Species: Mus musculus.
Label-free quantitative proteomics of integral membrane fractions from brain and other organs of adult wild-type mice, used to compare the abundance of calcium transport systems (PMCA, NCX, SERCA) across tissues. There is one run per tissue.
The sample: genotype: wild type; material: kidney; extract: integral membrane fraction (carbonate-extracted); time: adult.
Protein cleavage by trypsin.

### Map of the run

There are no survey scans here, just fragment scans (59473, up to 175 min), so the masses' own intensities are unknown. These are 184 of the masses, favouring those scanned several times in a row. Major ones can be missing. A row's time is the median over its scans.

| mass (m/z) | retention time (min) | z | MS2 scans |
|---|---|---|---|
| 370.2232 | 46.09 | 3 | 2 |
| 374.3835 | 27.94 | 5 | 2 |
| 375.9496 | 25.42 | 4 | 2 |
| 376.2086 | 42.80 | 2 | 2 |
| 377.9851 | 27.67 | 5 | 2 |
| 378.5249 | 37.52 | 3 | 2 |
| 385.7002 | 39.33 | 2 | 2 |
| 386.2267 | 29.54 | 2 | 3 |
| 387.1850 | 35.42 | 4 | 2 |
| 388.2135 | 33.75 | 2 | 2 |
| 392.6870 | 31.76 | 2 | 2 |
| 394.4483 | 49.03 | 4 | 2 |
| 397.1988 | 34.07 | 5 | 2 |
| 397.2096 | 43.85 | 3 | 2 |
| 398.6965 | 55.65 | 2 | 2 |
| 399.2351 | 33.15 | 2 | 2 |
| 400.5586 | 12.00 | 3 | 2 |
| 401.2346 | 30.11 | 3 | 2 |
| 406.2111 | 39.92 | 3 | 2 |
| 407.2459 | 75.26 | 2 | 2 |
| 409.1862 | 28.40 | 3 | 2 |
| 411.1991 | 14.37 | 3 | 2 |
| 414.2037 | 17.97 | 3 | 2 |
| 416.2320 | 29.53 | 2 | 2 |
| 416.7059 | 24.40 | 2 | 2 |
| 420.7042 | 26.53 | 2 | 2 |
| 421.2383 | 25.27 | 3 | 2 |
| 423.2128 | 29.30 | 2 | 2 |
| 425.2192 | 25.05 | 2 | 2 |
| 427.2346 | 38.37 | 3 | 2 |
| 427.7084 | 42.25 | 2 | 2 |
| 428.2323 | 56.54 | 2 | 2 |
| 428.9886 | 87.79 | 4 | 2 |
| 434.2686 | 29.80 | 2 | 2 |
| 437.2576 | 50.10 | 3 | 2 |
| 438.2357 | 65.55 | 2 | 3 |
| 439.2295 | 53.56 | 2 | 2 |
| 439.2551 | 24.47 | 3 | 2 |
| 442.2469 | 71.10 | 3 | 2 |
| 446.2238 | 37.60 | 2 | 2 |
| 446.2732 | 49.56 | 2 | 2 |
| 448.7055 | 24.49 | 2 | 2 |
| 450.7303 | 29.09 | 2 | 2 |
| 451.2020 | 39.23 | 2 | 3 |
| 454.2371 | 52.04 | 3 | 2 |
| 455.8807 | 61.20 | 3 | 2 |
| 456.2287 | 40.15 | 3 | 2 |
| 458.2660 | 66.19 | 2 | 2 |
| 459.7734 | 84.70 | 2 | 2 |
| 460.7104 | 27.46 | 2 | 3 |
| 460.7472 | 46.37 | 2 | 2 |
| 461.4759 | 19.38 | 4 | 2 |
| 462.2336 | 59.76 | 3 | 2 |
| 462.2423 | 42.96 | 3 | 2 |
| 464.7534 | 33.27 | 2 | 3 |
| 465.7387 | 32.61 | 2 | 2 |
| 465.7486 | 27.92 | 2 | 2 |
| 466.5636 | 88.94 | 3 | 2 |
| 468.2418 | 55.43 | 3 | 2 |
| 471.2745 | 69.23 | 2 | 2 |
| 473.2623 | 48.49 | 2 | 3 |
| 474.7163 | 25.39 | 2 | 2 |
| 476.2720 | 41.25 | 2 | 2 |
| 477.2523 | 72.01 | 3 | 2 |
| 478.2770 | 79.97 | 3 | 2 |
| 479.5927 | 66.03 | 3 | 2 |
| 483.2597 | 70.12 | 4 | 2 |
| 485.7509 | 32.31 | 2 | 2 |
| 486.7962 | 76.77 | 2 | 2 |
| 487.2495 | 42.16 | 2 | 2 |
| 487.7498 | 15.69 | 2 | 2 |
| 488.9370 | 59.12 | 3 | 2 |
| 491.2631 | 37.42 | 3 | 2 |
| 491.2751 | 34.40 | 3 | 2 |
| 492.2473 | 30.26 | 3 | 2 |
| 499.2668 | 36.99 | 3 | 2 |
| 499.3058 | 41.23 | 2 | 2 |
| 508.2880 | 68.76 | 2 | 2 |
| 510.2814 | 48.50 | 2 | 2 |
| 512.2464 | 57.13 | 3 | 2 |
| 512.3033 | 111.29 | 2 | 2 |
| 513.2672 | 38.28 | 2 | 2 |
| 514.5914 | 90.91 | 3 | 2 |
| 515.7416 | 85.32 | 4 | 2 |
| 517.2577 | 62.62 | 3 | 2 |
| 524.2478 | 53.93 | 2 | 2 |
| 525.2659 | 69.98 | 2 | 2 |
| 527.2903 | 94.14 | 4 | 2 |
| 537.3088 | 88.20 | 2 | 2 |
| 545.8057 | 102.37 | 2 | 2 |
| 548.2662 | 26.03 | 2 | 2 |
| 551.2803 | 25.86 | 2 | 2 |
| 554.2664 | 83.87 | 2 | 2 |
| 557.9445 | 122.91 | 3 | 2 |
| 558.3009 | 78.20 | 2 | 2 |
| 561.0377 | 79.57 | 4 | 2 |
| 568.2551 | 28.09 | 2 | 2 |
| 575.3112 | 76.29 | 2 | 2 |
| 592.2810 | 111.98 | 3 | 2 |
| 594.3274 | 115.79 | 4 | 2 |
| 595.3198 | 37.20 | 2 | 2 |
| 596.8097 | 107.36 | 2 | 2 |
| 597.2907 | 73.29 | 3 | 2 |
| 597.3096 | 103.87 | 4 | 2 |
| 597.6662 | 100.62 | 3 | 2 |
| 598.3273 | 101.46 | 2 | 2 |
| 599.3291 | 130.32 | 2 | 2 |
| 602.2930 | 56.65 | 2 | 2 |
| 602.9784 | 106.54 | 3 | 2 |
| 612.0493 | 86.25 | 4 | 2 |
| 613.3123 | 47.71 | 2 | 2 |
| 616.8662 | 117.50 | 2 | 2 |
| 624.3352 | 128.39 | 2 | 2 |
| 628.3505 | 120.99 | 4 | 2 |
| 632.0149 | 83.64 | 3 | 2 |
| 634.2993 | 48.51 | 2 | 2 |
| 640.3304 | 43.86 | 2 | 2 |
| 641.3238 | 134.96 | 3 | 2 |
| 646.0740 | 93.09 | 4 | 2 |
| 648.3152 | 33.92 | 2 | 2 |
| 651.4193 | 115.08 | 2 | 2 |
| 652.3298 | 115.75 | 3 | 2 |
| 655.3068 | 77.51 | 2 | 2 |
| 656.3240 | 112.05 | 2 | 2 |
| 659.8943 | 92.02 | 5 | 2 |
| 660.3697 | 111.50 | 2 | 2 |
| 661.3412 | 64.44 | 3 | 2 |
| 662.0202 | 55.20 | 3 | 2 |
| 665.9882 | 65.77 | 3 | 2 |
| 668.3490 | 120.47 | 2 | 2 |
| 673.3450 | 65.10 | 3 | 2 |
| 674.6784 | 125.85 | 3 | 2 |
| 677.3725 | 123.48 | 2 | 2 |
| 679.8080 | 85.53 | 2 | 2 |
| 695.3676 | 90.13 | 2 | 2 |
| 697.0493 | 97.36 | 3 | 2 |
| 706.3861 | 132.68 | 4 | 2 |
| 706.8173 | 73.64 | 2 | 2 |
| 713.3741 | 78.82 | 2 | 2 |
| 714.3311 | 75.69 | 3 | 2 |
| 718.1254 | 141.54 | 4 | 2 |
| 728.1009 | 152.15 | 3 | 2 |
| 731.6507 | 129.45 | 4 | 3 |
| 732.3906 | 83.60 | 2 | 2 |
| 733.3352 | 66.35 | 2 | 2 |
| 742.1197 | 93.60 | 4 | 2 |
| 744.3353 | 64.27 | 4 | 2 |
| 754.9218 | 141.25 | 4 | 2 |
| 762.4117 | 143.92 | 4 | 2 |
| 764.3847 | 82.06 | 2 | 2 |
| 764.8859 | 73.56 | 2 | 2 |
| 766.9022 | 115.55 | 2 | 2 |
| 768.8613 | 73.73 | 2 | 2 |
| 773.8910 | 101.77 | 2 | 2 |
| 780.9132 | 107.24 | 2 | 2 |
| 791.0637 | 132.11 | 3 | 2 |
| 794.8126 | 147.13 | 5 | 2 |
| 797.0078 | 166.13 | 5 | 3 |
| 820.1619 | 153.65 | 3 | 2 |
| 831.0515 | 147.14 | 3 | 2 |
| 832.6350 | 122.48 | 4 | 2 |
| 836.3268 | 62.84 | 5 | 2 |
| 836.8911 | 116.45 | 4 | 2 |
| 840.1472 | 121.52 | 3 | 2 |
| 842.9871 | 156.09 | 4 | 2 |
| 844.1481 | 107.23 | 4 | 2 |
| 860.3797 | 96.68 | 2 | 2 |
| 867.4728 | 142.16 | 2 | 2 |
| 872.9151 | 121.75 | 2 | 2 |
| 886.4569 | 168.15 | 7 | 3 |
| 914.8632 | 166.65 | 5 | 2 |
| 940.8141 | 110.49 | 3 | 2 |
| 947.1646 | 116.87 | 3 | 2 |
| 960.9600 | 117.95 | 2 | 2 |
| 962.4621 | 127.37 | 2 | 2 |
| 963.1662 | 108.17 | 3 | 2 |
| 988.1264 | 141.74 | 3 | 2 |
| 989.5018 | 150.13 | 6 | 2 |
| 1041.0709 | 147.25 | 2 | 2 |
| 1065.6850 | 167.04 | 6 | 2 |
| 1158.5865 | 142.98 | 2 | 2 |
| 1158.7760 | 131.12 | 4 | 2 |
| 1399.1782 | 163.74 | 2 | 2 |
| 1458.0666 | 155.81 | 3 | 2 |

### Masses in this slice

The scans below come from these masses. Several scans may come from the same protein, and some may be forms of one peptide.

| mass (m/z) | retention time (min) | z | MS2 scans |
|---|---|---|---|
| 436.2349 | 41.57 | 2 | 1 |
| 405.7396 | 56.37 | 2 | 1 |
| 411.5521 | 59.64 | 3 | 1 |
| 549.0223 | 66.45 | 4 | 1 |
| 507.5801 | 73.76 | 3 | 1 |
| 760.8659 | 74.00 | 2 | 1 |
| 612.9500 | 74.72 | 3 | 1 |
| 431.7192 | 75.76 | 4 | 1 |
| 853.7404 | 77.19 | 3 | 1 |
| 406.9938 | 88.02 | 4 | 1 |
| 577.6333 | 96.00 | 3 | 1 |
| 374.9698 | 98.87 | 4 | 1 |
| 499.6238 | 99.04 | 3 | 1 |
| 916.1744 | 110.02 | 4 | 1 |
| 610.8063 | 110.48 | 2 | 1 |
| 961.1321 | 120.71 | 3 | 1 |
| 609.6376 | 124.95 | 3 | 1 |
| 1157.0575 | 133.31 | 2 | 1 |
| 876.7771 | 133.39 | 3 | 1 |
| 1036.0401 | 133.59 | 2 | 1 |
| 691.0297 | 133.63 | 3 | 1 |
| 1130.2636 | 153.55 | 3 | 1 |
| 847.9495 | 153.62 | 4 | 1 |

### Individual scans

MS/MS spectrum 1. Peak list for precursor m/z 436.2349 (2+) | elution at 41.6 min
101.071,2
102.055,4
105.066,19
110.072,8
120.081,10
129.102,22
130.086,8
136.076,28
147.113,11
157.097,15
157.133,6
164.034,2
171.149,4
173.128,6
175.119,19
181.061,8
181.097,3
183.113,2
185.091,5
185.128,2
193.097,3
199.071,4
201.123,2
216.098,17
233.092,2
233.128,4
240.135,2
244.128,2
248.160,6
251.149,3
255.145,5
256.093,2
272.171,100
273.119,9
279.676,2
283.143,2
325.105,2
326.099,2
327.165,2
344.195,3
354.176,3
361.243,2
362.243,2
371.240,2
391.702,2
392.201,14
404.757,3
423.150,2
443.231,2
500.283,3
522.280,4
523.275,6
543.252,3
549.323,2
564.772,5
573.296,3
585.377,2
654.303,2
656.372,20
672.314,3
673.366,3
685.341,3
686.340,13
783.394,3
Peptide call: SQGVLDPR (high, 99%)
What each peak is:
101.071 → Q immonium
175.119 → y1
199.071 → b2-NH3
216.098 → b2
255.145 → y2-NH3
256.093 → b3-NH3
272.171 → y2
273.119 → b3
354.176 → b4-H2O
500.283 → y4
656.372 → y6

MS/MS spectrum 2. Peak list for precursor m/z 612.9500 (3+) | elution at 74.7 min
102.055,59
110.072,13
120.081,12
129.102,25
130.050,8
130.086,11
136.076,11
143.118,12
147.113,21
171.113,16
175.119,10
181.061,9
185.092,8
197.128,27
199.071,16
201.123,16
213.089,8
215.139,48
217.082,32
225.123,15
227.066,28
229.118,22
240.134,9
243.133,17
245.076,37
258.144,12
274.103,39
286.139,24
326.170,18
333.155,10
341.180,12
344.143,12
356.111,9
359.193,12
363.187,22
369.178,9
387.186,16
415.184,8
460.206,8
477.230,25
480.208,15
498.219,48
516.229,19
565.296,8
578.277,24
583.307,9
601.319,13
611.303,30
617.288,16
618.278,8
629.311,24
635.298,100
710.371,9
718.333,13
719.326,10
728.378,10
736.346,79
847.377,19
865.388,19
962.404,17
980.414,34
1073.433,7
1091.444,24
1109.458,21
Peptide call: ELTDGLVEDETGTNSEK (high, 99%)
What each peak is:
102.055 → a1
129.102 → y1-H2O
130.086 → y1-NH3
143.118 → internal GL-CO
147.113 → y1
171.113 → internal GL
199.071 → internal TD-H2O
201.123 → internal VE-CO
215.139 → a2
217.082 → internal TD
225.123 → b2-H2O
227.066 → internal ED-H2O
229.118 → internal VE
243.133 → b2
245.076 → internal ED
258.144 → y2-H2O
274.103 → internal TDG
286.139 → internal DGL
326.170 → b3-H2O
344.143 → internal VED
363.187 → y3
387.186 → internal LTDG
460.206 → y4-NH3
477.230 → y4
498.219 → b5-H2O
516.229 → b5
578.277 → y5
601.319 → a6
611.303 → b6-H2O
617.288 → y6-H2O
618.278 → y6-NH3
629.311 → b6
635.298 → y6
710.371 → b7-H2O
718.333 → y7-H2O
719.326 → y7-NH3
728.378 → b7
736.346 → y7
847.377 → y8-H2O
865.388 → y8
962.404 → y9-H2O
980.414 → y9
1091.444 → y10-H2O
1109.458 → y10

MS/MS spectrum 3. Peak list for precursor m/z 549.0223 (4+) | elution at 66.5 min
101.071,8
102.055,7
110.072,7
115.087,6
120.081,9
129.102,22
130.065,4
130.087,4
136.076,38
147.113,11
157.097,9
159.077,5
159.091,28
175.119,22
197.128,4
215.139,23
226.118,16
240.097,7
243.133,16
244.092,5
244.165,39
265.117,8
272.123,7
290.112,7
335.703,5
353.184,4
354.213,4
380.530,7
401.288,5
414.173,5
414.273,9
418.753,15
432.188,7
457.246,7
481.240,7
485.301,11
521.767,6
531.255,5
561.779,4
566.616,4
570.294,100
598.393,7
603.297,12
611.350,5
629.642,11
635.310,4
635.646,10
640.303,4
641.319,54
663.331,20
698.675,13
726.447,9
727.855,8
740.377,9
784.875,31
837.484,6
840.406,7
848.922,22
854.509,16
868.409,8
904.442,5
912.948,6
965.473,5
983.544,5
Peptide call: VGDPQKNEWPEQDRLPER (high, 99%)
What each peak is:
101.071 → Q immonium
102.055 → E immonium
129.102 → a2
157.097 → b2
159.091 → W immonium
175.119 → y1
226.118 → internal PQ
244.092 → internal NE
272.123 → b3
335.703 → y5^2
354.213 → internal PQK
380.530 → y9^3
457.246 → y7^2
481.240 → y15^4
521.767 → y8^2
561.779 → y9-NH3^2
570.294 → y9^2
641.319 → y15^3
663.331 → y10^2
698.675 → y17^3
727.855 → y11^2
784.875 → y12^2
848.922 → y13^2
868.409 → b8
904.442 → y14-NH3^2
912.948 → y14^2

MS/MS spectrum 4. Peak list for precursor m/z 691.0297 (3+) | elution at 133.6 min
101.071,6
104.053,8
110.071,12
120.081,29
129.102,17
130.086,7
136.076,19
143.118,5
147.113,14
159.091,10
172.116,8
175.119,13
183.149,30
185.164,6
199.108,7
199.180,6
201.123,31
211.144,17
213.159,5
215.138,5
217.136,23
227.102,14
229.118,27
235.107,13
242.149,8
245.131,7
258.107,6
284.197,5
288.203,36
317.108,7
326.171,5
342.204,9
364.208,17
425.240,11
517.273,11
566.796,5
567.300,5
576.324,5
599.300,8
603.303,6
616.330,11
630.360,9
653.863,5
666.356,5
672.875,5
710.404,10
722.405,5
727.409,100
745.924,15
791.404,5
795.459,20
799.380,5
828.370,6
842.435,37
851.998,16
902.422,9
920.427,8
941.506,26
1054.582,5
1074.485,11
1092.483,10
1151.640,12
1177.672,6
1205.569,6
Peptide call: DLLQEYGTPIVDPINDIR (high, 99%)
What each peak is:
101.071 → Q immonium
136.076 → Y immonium
175.119 → y1
183.149 → internal PI-CO
185.164 → internal IV-CO
199.108 → internal TP
201.123 → a2
211.144 → internal PI
213.159 → internal IV
229.118 → b2
242.149 → internal LQ
258.107 → internal QE
288.203 → y2
326.171 → internal DPI
342.204 → b3
364.208 → y6^2
425.240 → internal PIVD
517.273 → y4
576.324 → y10^2
599.300 → b5
630.360 → y5
727.409 → y6
842.435 → y7
902.422 → b8-H2O
920.427 → b8
941.506 → y8
1054.582 → y9
1151.640 → y10

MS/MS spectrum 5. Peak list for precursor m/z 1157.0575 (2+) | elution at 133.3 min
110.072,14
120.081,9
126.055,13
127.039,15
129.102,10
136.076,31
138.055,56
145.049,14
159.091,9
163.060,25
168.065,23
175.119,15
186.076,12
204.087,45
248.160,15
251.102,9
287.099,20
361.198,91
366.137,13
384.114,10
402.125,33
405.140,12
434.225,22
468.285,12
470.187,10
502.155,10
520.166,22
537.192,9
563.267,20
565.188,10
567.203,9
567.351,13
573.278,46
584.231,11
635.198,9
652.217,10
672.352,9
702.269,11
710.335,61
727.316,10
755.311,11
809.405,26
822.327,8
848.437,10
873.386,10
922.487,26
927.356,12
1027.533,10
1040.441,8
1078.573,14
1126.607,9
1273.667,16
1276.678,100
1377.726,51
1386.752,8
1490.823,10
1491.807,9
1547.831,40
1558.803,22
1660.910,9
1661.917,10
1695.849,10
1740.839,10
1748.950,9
Peptide call: GFYSYHGDIFVQNLVPDWR (high, 99%)
What each peak is:
110.072 → H immonium
120.081 → F immonium
136.076 → Y immonium
159.091 → W immonium
175.119 → y1
361.198 → y2
573.278 → y4
672.352 → y5
727.316 → a6
755.311 → b6
848.437 → y14^2
927.356 → b8
1027.533 → y8
1040.441 → b9
1126.607 → y9
1273.667 → y10
1386.752 → y11
1558.803 → y13
1695.849 → y14
1740.839 → b15

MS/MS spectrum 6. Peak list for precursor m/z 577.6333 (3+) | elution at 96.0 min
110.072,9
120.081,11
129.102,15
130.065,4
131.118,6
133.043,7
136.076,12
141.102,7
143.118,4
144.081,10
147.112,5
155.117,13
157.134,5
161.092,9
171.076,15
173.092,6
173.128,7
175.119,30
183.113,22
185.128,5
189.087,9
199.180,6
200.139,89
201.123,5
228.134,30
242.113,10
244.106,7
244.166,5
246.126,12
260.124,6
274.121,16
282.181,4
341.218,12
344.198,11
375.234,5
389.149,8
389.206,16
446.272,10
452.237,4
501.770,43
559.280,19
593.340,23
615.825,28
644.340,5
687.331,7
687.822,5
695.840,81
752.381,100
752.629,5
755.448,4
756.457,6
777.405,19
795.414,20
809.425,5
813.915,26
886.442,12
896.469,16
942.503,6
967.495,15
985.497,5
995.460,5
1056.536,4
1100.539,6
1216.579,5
Peptide call: NLLC[Carbamidomethyl]LDVSENRLER (high, 99%)
What each peak is:
133.043 → C(cam) immonium
175.119 → y1
200.139 → a2
228.134 → b2
246.126 → internal LC[Carbamidomethyl]-CO
274.121 → internal LC[Carbamidomethyl]
341.218 → b3
344.198 → y5^2
389.149 → internal C[Carbamidomethyl]LD
452.237 → y7^2
501.770 → y8^2
559.280 → y9^2
615.825 → y10^2
687.331 → y11-NH3^2
695.840 → y11^2
752.381 → y12^2
886.442 → y7-NH3
985.497 → y8-NH3
1100.539 → y9-NH3

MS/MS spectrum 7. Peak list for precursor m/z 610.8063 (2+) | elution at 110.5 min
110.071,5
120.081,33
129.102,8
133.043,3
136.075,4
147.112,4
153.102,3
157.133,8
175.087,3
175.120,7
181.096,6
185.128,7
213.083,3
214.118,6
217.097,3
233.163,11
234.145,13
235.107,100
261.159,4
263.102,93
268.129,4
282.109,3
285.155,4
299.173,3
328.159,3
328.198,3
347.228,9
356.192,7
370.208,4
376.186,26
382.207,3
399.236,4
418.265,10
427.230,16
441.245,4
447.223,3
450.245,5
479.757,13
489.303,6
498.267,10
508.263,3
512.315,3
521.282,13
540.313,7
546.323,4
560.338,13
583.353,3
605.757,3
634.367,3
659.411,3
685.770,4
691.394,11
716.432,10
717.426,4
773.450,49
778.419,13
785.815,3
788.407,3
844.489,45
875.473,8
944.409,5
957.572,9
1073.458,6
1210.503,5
Peptide call: DFT[Dehydrated]PSGIAGAFR (fairly high, 90%)
What each peak is:
120.081 → F immonium
153.102 → internal T[Dehydrated]P-CO
157.133 → internal IA-CO
175.120 → y1
181.096 → internal T[Dehydrated]P
185.128 → internal IA
235.107 → a2
263.102 → b2
268.129 → internal T[Dehydrated]PS
299.173 → internal GIAG
450.245 → y4
479.757 → y10^2
521.282 → y5
634.367 → y6
691.394 → y7
778.419 → y8
875.473 → y9

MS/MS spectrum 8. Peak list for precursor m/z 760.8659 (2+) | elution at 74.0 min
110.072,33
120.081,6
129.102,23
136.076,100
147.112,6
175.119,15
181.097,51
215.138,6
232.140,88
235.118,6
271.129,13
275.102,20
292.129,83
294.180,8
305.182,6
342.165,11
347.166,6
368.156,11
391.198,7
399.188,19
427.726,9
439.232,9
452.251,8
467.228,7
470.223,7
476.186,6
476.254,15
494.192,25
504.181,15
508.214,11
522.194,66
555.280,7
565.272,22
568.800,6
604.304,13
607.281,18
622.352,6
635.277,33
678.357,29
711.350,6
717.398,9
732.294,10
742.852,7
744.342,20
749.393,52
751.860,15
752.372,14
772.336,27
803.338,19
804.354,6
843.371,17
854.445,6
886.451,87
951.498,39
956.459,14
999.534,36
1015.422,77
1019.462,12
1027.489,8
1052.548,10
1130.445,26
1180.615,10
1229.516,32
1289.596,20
Peptide call: [Gln->pyro-Glu]-QEGSHLHALAFDGR (high, 99%)
What each peak is:
110.072 → H immonium
120.081 → F immonium
175.119 → y1
232.140 → y2
347.166 → y3
470.223 → b9-NH3^2
504.181 → b5-H2O
522.194 → b5
565.272 → y5
568.800 → y10^2
607.281 → a6
635.277 → b6
678.357 → y6
744.342 → a7
749.393 → y7
751.860 → prec-H2O^2
772.336 → b7
843.371 → b8
886.451 → y8
956.459 → b9
999.534 → y9
1027.489 → b10
1289.596 → b12

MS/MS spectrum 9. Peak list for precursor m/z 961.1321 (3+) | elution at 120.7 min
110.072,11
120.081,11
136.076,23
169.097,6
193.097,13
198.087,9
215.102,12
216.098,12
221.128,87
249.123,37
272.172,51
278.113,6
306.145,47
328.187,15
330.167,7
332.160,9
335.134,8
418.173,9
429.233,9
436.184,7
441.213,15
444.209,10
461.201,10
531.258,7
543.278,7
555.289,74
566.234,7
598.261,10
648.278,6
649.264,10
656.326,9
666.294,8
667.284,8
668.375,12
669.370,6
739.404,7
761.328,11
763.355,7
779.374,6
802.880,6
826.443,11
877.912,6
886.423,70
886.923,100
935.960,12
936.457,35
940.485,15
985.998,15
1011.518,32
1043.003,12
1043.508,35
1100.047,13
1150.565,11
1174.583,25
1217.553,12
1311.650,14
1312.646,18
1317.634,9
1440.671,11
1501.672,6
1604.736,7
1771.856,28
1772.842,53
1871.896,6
Peptide call: TFGYNTIDVVPAYEHYANSALPGEPR (high, 99%)
What each peak is:
110.072 → H immonium
120.081 → F immonium
136.076 → Y immonium
169.097 → internal PA
198.087 → internal NT-H2O
215.102 → internal DV
216.098 → internal NT
221.128 → a2
249.123 → b2
272.172 → y2
278.113 → internal YN
306.145 → b3
328.187 → internal IDV
330.167 → internal TID
332.160 → internal PAY
335.134 → internal GYN
429.233 → internal TIDV
436.184 → internal GYNT
441.213 → y4-NH3
444.209 → internal NTID
461.201 → internal PAYE
555.289 → y5
598.261 → internal PAYEH
656.326 → y12^2
666.294 → b6-H2O
668.375 → y6
739.404 → y7
761.328 → internal PAYEHY
779.374 → b7-H2O
826.443 → y8
877.912 → y16-NH3^2
886.423 → y16^2
886.923 → y16^2 M+1
935.960 → y17^2
940.485 → y9
1011.518 → y10
1043.003 → y19^2
1174.583 → y11
1311.650 → y12
1312.646 → y12 M+1
1440.671 → y13
1771.856 → y16

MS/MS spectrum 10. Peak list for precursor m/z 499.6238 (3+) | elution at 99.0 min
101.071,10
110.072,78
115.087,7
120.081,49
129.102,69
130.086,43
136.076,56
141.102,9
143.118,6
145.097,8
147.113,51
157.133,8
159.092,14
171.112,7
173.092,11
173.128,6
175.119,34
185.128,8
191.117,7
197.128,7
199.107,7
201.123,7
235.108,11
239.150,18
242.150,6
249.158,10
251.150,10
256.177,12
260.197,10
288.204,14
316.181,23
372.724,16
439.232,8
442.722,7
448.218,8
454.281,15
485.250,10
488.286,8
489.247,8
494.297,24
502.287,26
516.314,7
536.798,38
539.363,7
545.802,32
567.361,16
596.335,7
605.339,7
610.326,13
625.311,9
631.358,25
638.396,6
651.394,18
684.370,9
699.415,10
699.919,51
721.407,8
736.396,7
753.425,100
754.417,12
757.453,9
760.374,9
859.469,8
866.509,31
Peptide call: VRPTLADLHSFLK (high, 99%)
What each peak is:
110.072 → H immonium
120.081 → b2-NH3^2
129.102 → y1-H2O
130.086 → y1-NH3
147.113 → y1
157.133 → internal LA-CO
171.112 → internal PT-CO
185.128 → internal LA
199.107 → internal PT
235.108 → internal SF
239.150 → b2-NH3
251.150 → internal LH
256.177 → b2
260.197 → y2
316.181 → y5^2
372.724 → y6^2
454.281 → b4
485.250 → internal LHSF
494.297 → y4
502.287 → b9^2
536.798 → b10-H2O^2
539.363 → a5
545.802 → b10^2
567.361 → b5
610.326 → b11-H2O^2
631.358 → y5
638.396 → b6
736.396 → b7-NH3
753.425 → b7
859.469 → y7
866.509 → b8

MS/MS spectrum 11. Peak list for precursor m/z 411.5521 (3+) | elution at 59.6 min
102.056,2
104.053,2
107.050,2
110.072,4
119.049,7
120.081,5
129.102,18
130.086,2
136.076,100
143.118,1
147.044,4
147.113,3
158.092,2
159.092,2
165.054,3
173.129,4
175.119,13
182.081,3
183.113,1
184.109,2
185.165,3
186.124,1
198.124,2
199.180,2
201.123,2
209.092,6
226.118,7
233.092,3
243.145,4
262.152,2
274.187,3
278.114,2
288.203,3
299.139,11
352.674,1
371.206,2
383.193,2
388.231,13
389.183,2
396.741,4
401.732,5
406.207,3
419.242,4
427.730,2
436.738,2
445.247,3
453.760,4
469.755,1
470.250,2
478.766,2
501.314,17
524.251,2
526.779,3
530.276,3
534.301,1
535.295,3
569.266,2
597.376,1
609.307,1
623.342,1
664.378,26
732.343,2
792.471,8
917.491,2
Peptide call: YYNKYINVR (high, 99%)
What each peak is:
136.076 → Y immonium
158.092 → y1-NH3
175.119 → y1
243.145 → internal NK
274.187 → y2
278.114 → internal YN
299.139 → a2
371.206 → y3-NH3
388.231 → y3
396.741 → y6^2
406.207 → internal YNK
445.247 → y7-NH3^2
453.760 → y7^2
501.314 → y4
526.779 → y8-NH3^2
535.295 → y8^2
569.266 → b4
664.378 → y5
732.343 → b5
792.471 → y6

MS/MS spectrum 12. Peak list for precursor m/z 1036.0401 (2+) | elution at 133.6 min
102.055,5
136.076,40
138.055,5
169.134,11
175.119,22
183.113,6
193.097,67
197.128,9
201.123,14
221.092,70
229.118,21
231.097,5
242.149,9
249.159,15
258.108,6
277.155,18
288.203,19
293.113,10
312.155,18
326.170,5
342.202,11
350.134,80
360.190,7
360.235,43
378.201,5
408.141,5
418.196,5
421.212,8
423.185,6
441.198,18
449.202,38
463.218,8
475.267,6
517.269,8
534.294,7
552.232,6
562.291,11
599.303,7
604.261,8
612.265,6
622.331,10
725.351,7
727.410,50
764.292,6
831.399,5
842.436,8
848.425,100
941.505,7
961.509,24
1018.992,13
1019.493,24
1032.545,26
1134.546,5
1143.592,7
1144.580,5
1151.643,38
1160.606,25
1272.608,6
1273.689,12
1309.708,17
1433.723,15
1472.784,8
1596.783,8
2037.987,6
Same neutral mass as scan 4, in a different charge state and at about the same time. Recurring here: scan 4's b5, y1, y2, y4, y6, y7, y8 and y10.
Peptide call: DLLQEYGTPIVDPINDIR (high, 99%)
What each peak is:
102.055 → E immonium
136.076 → Y immonium
175.119 → y1
201.123 → a2
229.118 → b2
288.203 → y2
312.155 → internal VDP
326.170 → internal DPI
342.202 → b3
350.134 → internal EYG
517.269 → y4
599.303 → b5
727.410 → y6
842.436 → y7
941.505 → y8
1151.643 → y10
1309.708 → y12
1472.784 → y13

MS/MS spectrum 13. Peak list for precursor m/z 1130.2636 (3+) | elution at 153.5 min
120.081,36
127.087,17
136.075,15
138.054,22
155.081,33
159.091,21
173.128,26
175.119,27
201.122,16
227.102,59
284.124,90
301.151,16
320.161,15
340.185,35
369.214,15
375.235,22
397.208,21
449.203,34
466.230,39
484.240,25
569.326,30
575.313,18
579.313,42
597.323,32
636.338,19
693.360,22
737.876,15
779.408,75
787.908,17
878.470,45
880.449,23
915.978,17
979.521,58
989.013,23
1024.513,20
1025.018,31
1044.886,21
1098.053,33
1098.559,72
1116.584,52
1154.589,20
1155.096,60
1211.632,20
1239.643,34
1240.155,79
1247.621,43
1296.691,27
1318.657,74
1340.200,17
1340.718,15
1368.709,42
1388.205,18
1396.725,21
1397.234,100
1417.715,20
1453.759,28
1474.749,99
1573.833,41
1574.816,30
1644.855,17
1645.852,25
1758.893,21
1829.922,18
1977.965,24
Peptide call: SLGPELGGSIGLIFAFANAVGVAMHTVGFAETVR (high, 99%)
What each peak is:
120.081 → F immonium
127.087 → internal GP-CO
155.081 → internal GP
173.128 → a2
175.119 → y1
201.122 → b2
227.102 → internal PE
284.124 → internal GPE
340.185 → internal PEL
375.235 → y3
397.208 → internal LGPE
449.203 → internal FAET
466.230 → b5-H2O
484.240 → b5
569.326 → a6
575.313 → y5
579.313 → b6-H2O
597.323 → b6
636.338 → b7-H2O
693.360 → b8-H2O
737.876 → y14^2
779.408 → y7
878.470 → y8
979.521 → y9
989.013 → y19^2
1024.513 → y20^2
1025.018 → y20^2 M+1
1098.053 → y21^2
1098.559 → y10-H2O
1116.584 → y10
1154.589 → y22^2
1239.643 → y24^2
1240.155 → y24^2 M+1
1247.621 → y11
1296.691 → b27-H2O^2
1318.657 → y12
1388.205 → y28-NH3^2
1396.725 → y28^2
1417.715 → y13
1474.749 → y14
1573.833 → y15
1644.855 → y16
1645.852 → y16 M+1
1758.893 → y17
1829.922 → y18

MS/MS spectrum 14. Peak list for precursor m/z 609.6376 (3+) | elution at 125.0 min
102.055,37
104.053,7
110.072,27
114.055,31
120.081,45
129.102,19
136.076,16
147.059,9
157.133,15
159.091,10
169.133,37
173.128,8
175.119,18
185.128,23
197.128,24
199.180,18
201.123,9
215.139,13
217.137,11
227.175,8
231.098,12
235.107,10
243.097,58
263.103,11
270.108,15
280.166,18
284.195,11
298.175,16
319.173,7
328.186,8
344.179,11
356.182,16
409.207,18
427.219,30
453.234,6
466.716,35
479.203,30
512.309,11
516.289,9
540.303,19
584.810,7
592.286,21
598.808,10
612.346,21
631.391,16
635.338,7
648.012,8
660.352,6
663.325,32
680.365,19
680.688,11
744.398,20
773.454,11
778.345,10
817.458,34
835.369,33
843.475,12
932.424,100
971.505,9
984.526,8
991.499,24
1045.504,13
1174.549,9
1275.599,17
Peptide call: [Acetyl]-AELPVTELPGDALC[Carbamidomethyl]SGR (high, 99%)
What each peak is:
102.055 → E immonium
114.055 → b1
175.119 → y1
231.098 → y4-H2O^2
243.097 → b2
270.108 → internal PGD
280.166 → internal PVT-H2O
298.175 → internal PVT
319.173 → y3
328.186 → a3
344.179 → internal TEL
356.182 → b3
427.219 → internal PVTE
453.234 → b4
466.716 → y9^2
479.203 → y4
540.303 → internal PVTEL
592.286 → y5
635.338 → b6-H2O
663.325 → y6
778.345 → y7
835.369 → y8
932.424 → y9
1045.504 → y10
1174.549 → y11
1275.599 → y12

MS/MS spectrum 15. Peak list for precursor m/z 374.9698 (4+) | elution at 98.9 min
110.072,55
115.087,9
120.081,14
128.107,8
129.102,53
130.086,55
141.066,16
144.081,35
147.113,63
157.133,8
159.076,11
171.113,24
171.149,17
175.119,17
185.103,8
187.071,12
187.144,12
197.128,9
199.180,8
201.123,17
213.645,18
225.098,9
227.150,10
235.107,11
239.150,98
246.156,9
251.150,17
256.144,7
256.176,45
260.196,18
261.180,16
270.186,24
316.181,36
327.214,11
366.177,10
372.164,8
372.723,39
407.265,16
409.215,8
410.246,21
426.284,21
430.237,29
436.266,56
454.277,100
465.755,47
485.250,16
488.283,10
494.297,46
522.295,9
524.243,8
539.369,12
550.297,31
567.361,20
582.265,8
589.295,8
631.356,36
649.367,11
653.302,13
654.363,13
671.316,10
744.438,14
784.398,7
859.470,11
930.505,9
Same neutral mass as scan 10, at another charge and at about the same time. Shared peaks include scan 10's b5, y1, y2, y4, y5, y5^2, y6^2 and y7.
Peptide call: VRPTLADLHSFLK (high, 99%)
What each peak is:
110.072 → H immonium
120.081 → b2-NH3^2
129.102 → y1-H2O
130.086 → y1-NH3
147.113 → y1
159.076 → internal AD-CO
187.071 → internal AD
225.098 → internal HS
235.107 → internal SF
239.150 → b2-NH3
251.150 → internal LH
256.176 → b2
260.196 → y2
316.181 → y5^2
366.177 → internal DLH
372.164 → internal HSF
372.723 → y6^2
407.265 → y3
426.284 → a4
430.237 → y7^2
436.266 → b4-H2O
454.277 → b4
465.755 → y8^2
485.250 → internal LHSF
494.297 → y4
522.295 → y9^2
539.369 → a5
567.361 → b5
631.356 → y5
744.438 → y6
859.470 → y7
930.505 → y8

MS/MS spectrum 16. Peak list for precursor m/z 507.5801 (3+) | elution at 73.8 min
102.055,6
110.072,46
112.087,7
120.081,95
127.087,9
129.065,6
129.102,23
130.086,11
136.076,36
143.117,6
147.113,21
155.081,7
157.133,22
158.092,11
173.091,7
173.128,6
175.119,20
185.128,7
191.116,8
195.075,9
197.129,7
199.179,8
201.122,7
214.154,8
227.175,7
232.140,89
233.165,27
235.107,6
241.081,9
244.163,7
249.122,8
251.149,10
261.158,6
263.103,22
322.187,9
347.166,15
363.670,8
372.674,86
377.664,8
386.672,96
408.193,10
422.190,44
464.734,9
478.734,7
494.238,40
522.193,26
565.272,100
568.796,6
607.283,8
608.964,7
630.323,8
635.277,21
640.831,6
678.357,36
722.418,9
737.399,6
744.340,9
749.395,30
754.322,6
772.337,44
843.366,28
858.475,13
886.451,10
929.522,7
The same neutral mass as scan 8, at another charge and at about the same time. The peaks in common include that scan's y1, y2, y3, y5, y6, y7, y8 and y10^2.
Peptide call: [Gln->pyro-Glu]-QEGSHLHALAFDGR (high, 99%)
What each peak is:
102.055 → E immonium
110.072 → H immonium
112.087 → R-NH3 immonium
120.081 → F immonium
157.133 → internal AL-CO
158.092 → y1-NH3
175.119 → y1
185.128 → internal AL
232.140 → y2
235.107 → internal FD-CO
241.081 → b2
251.149 → internal HL
263.103 → internal FD
322.187 → internal LHA
347.166 → y3
377.664 → b7-H2O^2
386.672 → b7^2
422.190 → b8^2
478.734 → b9^2
494.238 → y4
522.193 → b5
565.272 → y5
568.796 → y10^2
607.283 → a6
635.277 → b6
640.831 → y12^2
678.357 → y6
744.340 → a7
749.395 → y7
754.322 → b7-H2O
772.337 → b7
843.366 → b8
886.451 → y8

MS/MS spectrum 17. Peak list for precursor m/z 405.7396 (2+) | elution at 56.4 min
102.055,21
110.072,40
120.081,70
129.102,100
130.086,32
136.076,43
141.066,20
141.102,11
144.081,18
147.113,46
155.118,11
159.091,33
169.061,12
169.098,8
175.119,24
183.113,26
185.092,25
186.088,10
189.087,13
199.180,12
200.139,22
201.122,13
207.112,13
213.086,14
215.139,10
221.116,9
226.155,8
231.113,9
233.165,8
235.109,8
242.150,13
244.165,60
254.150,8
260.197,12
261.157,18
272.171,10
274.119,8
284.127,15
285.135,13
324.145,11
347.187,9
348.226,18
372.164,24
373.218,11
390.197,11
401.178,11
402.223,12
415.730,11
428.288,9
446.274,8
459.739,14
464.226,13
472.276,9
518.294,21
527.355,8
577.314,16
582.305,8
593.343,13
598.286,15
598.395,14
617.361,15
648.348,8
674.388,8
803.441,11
Peptide call: DPAVAIPK (high, 99%)
What each peak is:
129.102 → y1-H2O
130.086 → y1-NH3
147.113 → y1
185.092 → a2
213.086 → b2
226.155 → y2-H2O
242.150 → internal AVA
244.165 → y2
284.127 → b3
348.226 → y7^2
428.288 → y4
527.355 → y5
598.395 → y6
Probably mixed in: ANIDWVKENK [z=3] - b2 186.088, y2 261.157, y3 390.197, y4 518.294, y5 617.361, y6 803.441

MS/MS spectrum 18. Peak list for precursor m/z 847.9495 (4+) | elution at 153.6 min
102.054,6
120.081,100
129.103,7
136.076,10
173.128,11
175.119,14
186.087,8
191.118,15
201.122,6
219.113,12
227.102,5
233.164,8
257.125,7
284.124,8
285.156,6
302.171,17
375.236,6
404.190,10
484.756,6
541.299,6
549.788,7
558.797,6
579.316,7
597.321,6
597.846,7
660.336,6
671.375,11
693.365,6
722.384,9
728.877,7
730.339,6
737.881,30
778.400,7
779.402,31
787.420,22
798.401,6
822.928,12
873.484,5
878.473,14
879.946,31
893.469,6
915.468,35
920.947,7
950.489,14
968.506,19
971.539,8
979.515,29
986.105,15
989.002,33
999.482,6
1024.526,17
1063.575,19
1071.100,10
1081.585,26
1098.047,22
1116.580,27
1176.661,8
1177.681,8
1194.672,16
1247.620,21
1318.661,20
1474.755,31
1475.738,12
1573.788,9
The same neutral mass as scan 13, in a different charge state and at about the same time. The peaks in common include scan 13's y10, y11, y12, y14, y14^2, y19^2, y20^2 and y21^2.
Peptide call: SLGPELGGSIGLIFAFANAVGVAMHTVGFAETVR (high, 99%)
What each peak is:
102.054 → E immonium
120.081 → F immonium
173.128 → a2
175.119 → y1
186.087 → internal AN
191.118 → internal FA-CO
201.122 → b2
219.113 → internal FA
227.102 → internal PE
257.125 → internal ANA
284.124 → internal GPE
285.156 → internal NAV
375.236 → y3
404.190 → internal AFAN
549.788 → y10-H2O^2
558.797 → y10^2
579.316 → b6-H2O
597.321 → b6
693.365 → b8-H2O
722.384 → y6
728.877 → y14-H2O^2
737.881 → y14^2
778.400 → y15-H2O^2
779.402 → y7
787.420 → y15^2
798.401 → b9
822.928 → y16^2
878.473 → y8
879.946 → y17^2
893.469 → y26^3
915.468 → y18^2
950.489 → b11-H2O
968.506 → b11
979.515 → y9
989.002 → y19^2
1024.526 → y20^2
1063.575 → y32^3
1081.585 → b12
1098.047 → y21^2
1116.580 → y10
1176.661 → b13-H2O
1194.672 → b13
1247.620 → y11
1318.661 → y12
1474.755 → y14
1573.788 → y15

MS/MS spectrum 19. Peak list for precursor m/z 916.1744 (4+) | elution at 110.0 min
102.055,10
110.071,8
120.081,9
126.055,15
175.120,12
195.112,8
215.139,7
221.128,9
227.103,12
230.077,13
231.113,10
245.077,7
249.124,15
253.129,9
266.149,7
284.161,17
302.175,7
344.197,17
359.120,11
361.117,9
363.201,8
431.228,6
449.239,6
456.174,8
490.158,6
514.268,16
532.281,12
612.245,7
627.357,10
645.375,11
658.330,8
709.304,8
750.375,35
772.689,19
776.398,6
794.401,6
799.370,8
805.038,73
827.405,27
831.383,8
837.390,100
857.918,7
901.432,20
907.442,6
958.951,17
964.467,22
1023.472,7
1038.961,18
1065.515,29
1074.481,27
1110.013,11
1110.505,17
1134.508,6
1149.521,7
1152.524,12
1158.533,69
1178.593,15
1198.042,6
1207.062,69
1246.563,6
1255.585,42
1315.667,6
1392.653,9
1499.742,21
Peptide call: FTISTLMGGDEPPPAAC[Carbamidomethyl]DSSQPSHLTHGSTLYMR (high, 99%)
What each peak is:
102.055 → E immonium
110.071 → H immonium
120.081 → F immonium
175.120 → y1
195.112 → internal PP
215.139 → internal TI
221.128 → a2
227.103 → internal EP
230.077 → internal GGD
231.113 → b2-H2O
245.077 → internal DE
249.124 → b2
266.149 → internal PPA
344.197 → b3-H2O
359.120 → internal GGDE
361.117 → internal MGGD
363.201 → internal PPPA
431.228 → b4-H2O
449.239 → b4
532.281 → b5-H2O
612.245 → internal PPAAC[Carbamidomethyl]D
658.330 → y11^2
750.375 → y13^2
772.689 → y21^3
776.398 → b7-H2O
794.401 → b7
805.038 → y22^3
827.405 → y7
837.390 → y23^3
857.918 → y15^2
901.432 → y16^2
958.951 → y17^2
964.467 → y8
1023.472 → b10
1038.961 → y18^2
1065.515 → y9
1074.481 → y19^2
1110.013 → y20^2
1110.505 → y20^2 M+1
1134.508 → b11-H2O
1149.521 → y21-H2O^2
1152.524 → b11
1158.533 → y21^2
1178.593 → y10
1198.042 → y22-H2O^2
1207.062 → y22^2
1246.563 → y23-H2O^2
1255.585 → y23^2
1315.667 → y11
1499.742 → y13

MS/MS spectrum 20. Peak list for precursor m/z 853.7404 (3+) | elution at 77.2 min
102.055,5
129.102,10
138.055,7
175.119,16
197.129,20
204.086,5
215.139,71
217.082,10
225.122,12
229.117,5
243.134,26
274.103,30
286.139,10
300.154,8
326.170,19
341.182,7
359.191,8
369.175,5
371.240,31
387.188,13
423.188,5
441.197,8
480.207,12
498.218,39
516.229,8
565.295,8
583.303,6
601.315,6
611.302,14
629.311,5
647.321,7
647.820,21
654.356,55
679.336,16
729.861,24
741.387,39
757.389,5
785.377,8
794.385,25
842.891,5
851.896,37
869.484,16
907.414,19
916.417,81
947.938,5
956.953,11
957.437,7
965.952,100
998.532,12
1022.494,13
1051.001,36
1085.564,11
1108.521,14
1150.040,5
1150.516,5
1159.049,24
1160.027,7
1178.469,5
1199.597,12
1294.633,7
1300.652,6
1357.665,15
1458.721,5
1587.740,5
Against scan 2, the neutral mass is about 722.37 Da heavier. Shared peaks include scan 2's b2, b5 and b6. Shifted by that mass: that scan's y1 to 869.484 (y8 here), y3 to 1085.564 (y10 here), y4 to 1199.597 (y11 here), y5 to 1300.652 (y12 here), y6 to 1357.665 (y13 here).
Peptide call: ELTDGLVEDETGTNSEKSPGEPVR (high, 99%)
What each peak is:
102.055 → a1
175.119 → y1
197.129 → internal PV
215.139 → a2
217.082 → internal TD
225.122 → b2-H2O
229.117 → internal VE
243.134 → b2
274.103 → internal TDG
286.139 → internal DGL
326.170 → b3-H2O
371.240 → y3
387.188 → internal LTDG
441.197 → b4-H2O
498.218 → b5-H2O
516.229 → b5
601.315 → a6
611.302 → b6-H2O
629.311 → b6
654.356 → y6
679.336 → y13^2
729.861 → y14^2
741.387 → y7
785.377 → y15-H2O^2
794.385 → y15^2
842.891 → y16-H2O^2
851.896 → y16^2
869.484 → y8
907.414 → y17-H2O^2
916.417 → y17^2
956.953 → y18-H2O^2
957.437 → y18-NH3^2
965.952 → y18^2
998.532 → y9
1022.494 → y19^2
1051.001 → y20^2
1085.564 → y10
1108.521 → y21^2
1150.040 → y22-H2O^2
1150.516 → y22-NH3^2
1159.049 → y22^2
1199.597 → y11
1300.652 → y12
1357.665 → y13
1458.721 → y14

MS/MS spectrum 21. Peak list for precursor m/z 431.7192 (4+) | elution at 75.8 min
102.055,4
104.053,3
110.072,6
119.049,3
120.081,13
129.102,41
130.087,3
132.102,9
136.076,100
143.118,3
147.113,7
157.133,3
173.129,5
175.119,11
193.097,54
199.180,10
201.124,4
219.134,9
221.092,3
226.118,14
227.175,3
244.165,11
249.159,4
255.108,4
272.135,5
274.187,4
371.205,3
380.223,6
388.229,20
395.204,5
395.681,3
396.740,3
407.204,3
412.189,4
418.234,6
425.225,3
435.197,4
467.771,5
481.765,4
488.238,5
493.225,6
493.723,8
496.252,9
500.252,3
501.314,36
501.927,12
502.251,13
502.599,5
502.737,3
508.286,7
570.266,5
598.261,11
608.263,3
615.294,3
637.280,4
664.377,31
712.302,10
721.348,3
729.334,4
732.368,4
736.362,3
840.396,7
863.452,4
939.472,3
Relative to scan 11, the neutral mass is about 491.21 Da heavier. Shared peaks include scan 11's y1, y2, y3, y4, y5 and y6^2.
Peptide call: GYDRYYNKYINVR (high, 99%)
What each peak is:
136.076 → Y immonium
175.119 → y1
193.097 → a2
221.092 → b2
272.135 → internal DR
274.187 → y2
371.205 → y3-NH3
388.229 → y3
396.740 → y6^2
435.197 → internal YDR
501.314 → y4
501.927 → y11^3
598.261 → internal YDRY
664.377 → y5

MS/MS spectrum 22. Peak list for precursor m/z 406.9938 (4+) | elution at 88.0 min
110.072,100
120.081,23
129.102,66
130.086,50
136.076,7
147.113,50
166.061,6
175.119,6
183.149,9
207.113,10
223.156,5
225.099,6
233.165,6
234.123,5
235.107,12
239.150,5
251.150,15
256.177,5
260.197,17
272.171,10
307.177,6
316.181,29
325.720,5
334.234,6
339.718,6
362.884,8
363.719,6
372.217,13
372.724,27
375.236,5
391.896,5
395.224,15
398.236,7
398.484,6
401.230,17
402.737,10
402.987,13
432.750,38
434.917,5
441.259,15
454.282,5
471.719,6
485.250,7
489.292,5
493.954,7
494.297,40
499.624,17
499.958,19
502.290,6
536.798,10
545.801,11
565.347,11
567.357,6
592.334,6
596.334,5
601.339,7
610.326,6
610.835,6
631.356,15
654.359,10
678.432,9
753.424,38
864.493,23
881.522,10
Against scan 15, this peptide measures about 128.10 Da heavier. Shared peaks include that scan's y1, y2, y4, y5, y5^2 and y6^2.
Peptide call: KVRPTLADLHSFLK (fairly high, 90%)
What each peak is:
110.072 → H immonium
120.081 → F immonium
129.102 → y1-H2O
130.086 → y1-NH3
147.113 → y1
207.113 → internal SF-CO
223.156 → internal LH-CO
225.099 → internal HS
235.107 → internal SF
251.150 → internal LH
256.177 → internal VR
260.197 → y2
307.177 → y5-H2O^2
316.181 → y5^2
339.718 → b6-NH3^2
363.719 → y6-H2O^2
372.724 → y6^2
375.236 → b7-NH3^2
402.737 → prec-NH3^4
402.987 → prec-NH3^4 M+1
432.750 → b8-NH3^2
441.259 → b8^2
485.250 → internal LHSF
489.292 → b9-NH3^2
494.297 → y4
499.624 → y13^3
499.958 → y13^3 M+1
565.347 → b5-NH3
601.339 → b11-NH3^2
631.356 → y5
678.432 → b6-NH3
864.493 → b8-NH3
881.522 → b8

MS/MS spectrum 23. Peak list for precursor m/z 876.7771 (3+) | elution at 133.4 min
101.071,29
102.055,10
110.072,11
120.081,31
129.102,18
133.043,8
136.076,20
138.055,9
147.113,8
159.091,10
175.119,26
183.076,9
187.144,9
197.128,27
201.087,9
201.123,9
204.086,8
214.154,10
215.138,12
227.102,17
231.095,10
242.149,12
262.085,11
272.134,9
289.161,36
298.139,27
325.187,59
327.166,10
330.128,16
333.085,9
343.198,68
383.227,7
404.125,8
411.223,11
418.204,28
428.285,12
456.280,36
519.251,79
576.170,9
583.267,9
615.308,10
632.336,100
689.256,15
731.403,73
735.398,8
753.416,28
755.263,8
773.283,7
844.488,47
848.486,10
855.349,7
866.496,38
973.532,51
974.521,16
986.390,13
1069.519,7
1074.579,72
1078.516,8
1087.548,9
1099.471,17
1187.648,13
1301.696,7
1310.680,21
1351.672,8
Peptide call: LTQLPEAIGDC[Carbamidomethyl]ENLTELVLTENR (high, 99%)
What each peak is:
101.071 → Q immonium
102.055 → E immonium
133.043 → C(cam) immonium
175.119 → y1
183.076 → internal EA-H2O
187.144 → a2
197.128 → b2-H2O
201.087 → internal EA
214.154 → internal QL-CO
215.138 → b2
227.102 → internal PE
231.095 → internal TE
242.149 → internal QL
272.134 → y2-NH3
289.161 → y2
298.139 → internal PEA
325.187 → b3-H2O
333.085 → internal GDC[Carbamidomethyl]
343.198 → b3
404.125 → internal C[Carbamidomethyl]EN
411.223 → internal LPEA
418.204 → y3
428.285 → a4
456.280 → b4
519.251 → y4
615.308 → y5-NH3
632.336 → y5
731.403 → y6
735.398 → b7-H2O
753.416 → b7
844.488 → y7
848.486 → b8-H2O
866.496 → b8
973.532 → y8
1074.579 → y9
1078.516 → y19-NH3^2
1301.696 → y11

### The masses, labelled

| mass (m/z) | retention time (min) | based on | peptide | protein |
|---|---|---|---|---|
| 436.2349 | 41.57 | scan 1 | SQGVLDPR | Ubiad1 |
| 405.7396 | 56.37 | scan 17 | DPAVAIPK | Slc12a3 |
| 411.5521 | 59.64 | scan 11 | YYNKYINVR | Atp5mf |
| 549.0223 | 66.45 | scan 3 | VGDPQKNEWPEQDRLPER | Ubiad1 |
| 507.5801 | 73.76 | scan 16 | [Gln->pyro-Glu]-QEGSHLHALAFDGR | Slc12a3 |
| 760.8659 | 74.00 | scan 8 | [Gln->pyro-Glu]-QEGSHLHALAFDGR | Slc12a3 |
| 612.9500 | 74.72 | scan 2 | ELTDGLVEDETGTNSEK | Slc12a3 |
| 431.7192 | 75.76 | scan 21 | GYDRYYNKYINVR | Atp5mf |
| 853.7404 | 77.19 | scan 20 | ELTDGLVEDETGTNSEKSPGEPVR | Slc12a3 |
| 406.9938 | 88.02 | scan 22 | KVRPTLADLHSFLK | Slc12a3 |
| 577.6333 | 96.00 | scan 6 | NLLC[Carbamidomethyl]LDVSENRLER | Lrrc1 |
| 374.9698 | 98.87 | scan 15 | VRPTLADLHSFLK | Slc12a3 |
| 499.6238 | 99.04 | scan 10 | VRPTLADLHSFLK | Slc12a3 |
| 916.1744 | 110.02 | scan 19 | FTISTLMGGDEPPPAAC[Carbamidomethyl]DSSQPSHLTHGSTLYMR | Slc12a3 |
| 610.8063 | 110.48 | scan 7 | DFT[Dehydrated]PSGIAGAFR | Atp5mf |
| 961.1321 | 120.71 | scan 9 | TFGYNTIDVVPAYEHYANSALPGEPR | Slc12a3 |
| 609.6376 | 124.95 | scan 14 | [Acetyl]-AELPVTELPGDALC[Carbamidomethyl]SGR | Slc12a3 |
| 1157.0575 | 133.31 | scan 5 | GFYSYHGDIFVQNLVPDWR | Slc12a3 |
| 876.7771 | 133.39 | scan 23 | LTQLPEAIGDC[Carbamidomethyl]ENLTELVLTENR | Lrrc1 |
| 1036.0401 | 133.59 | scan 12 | DLLQEYGTPIVDPINDIR | Slc12a3 |
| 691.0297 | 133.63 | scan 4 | DLLQEYGTPIVDPINDIR | Slc12a3 |
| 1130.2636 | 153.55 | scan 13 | SLGPELGGSIGLIFAFANAVGVAMHTVGFAETVR | Slc12a3 |
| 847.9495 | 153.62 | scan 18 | SLGPELGGSIGLIFAFANAVGVAMHTVGFAETVR | Slc12a3 |

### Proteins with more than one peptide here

- Scans 1 and 3: 2 peptides of UbiA prenyltransferase domain-containing protein 1 (Ubiad1, Q9DC60). These scans cover residues 21-38 and 73-80 of its 336 residues.
- Scans 2, 4, 5, 8, 9, 10, 12, 13, 14, 15, 16, 17, 18, 19, 20 and 22: 12 peptides of Solute carrier family 12 member 3 (Slc12a3, P59158). These scans cover residues 2-106, 110-133, 208-259, 314-332 and 364-371 of its 1002 residues.
- Scans 6 and 23: 2 peptides of Leucine-rich repeat-containing protein 1 (Lrrc1, Q80VQ1). These scans cover residues 221-234 and 278-300 of its 524 residues.
- Scans 7, 11 and 21: 3 peptides of ATP synthase F(0) complex subunit f, mitochondrial (Atp5mf, P56135). These scans cover residues 28-39 and 41-53 of its 88 residues.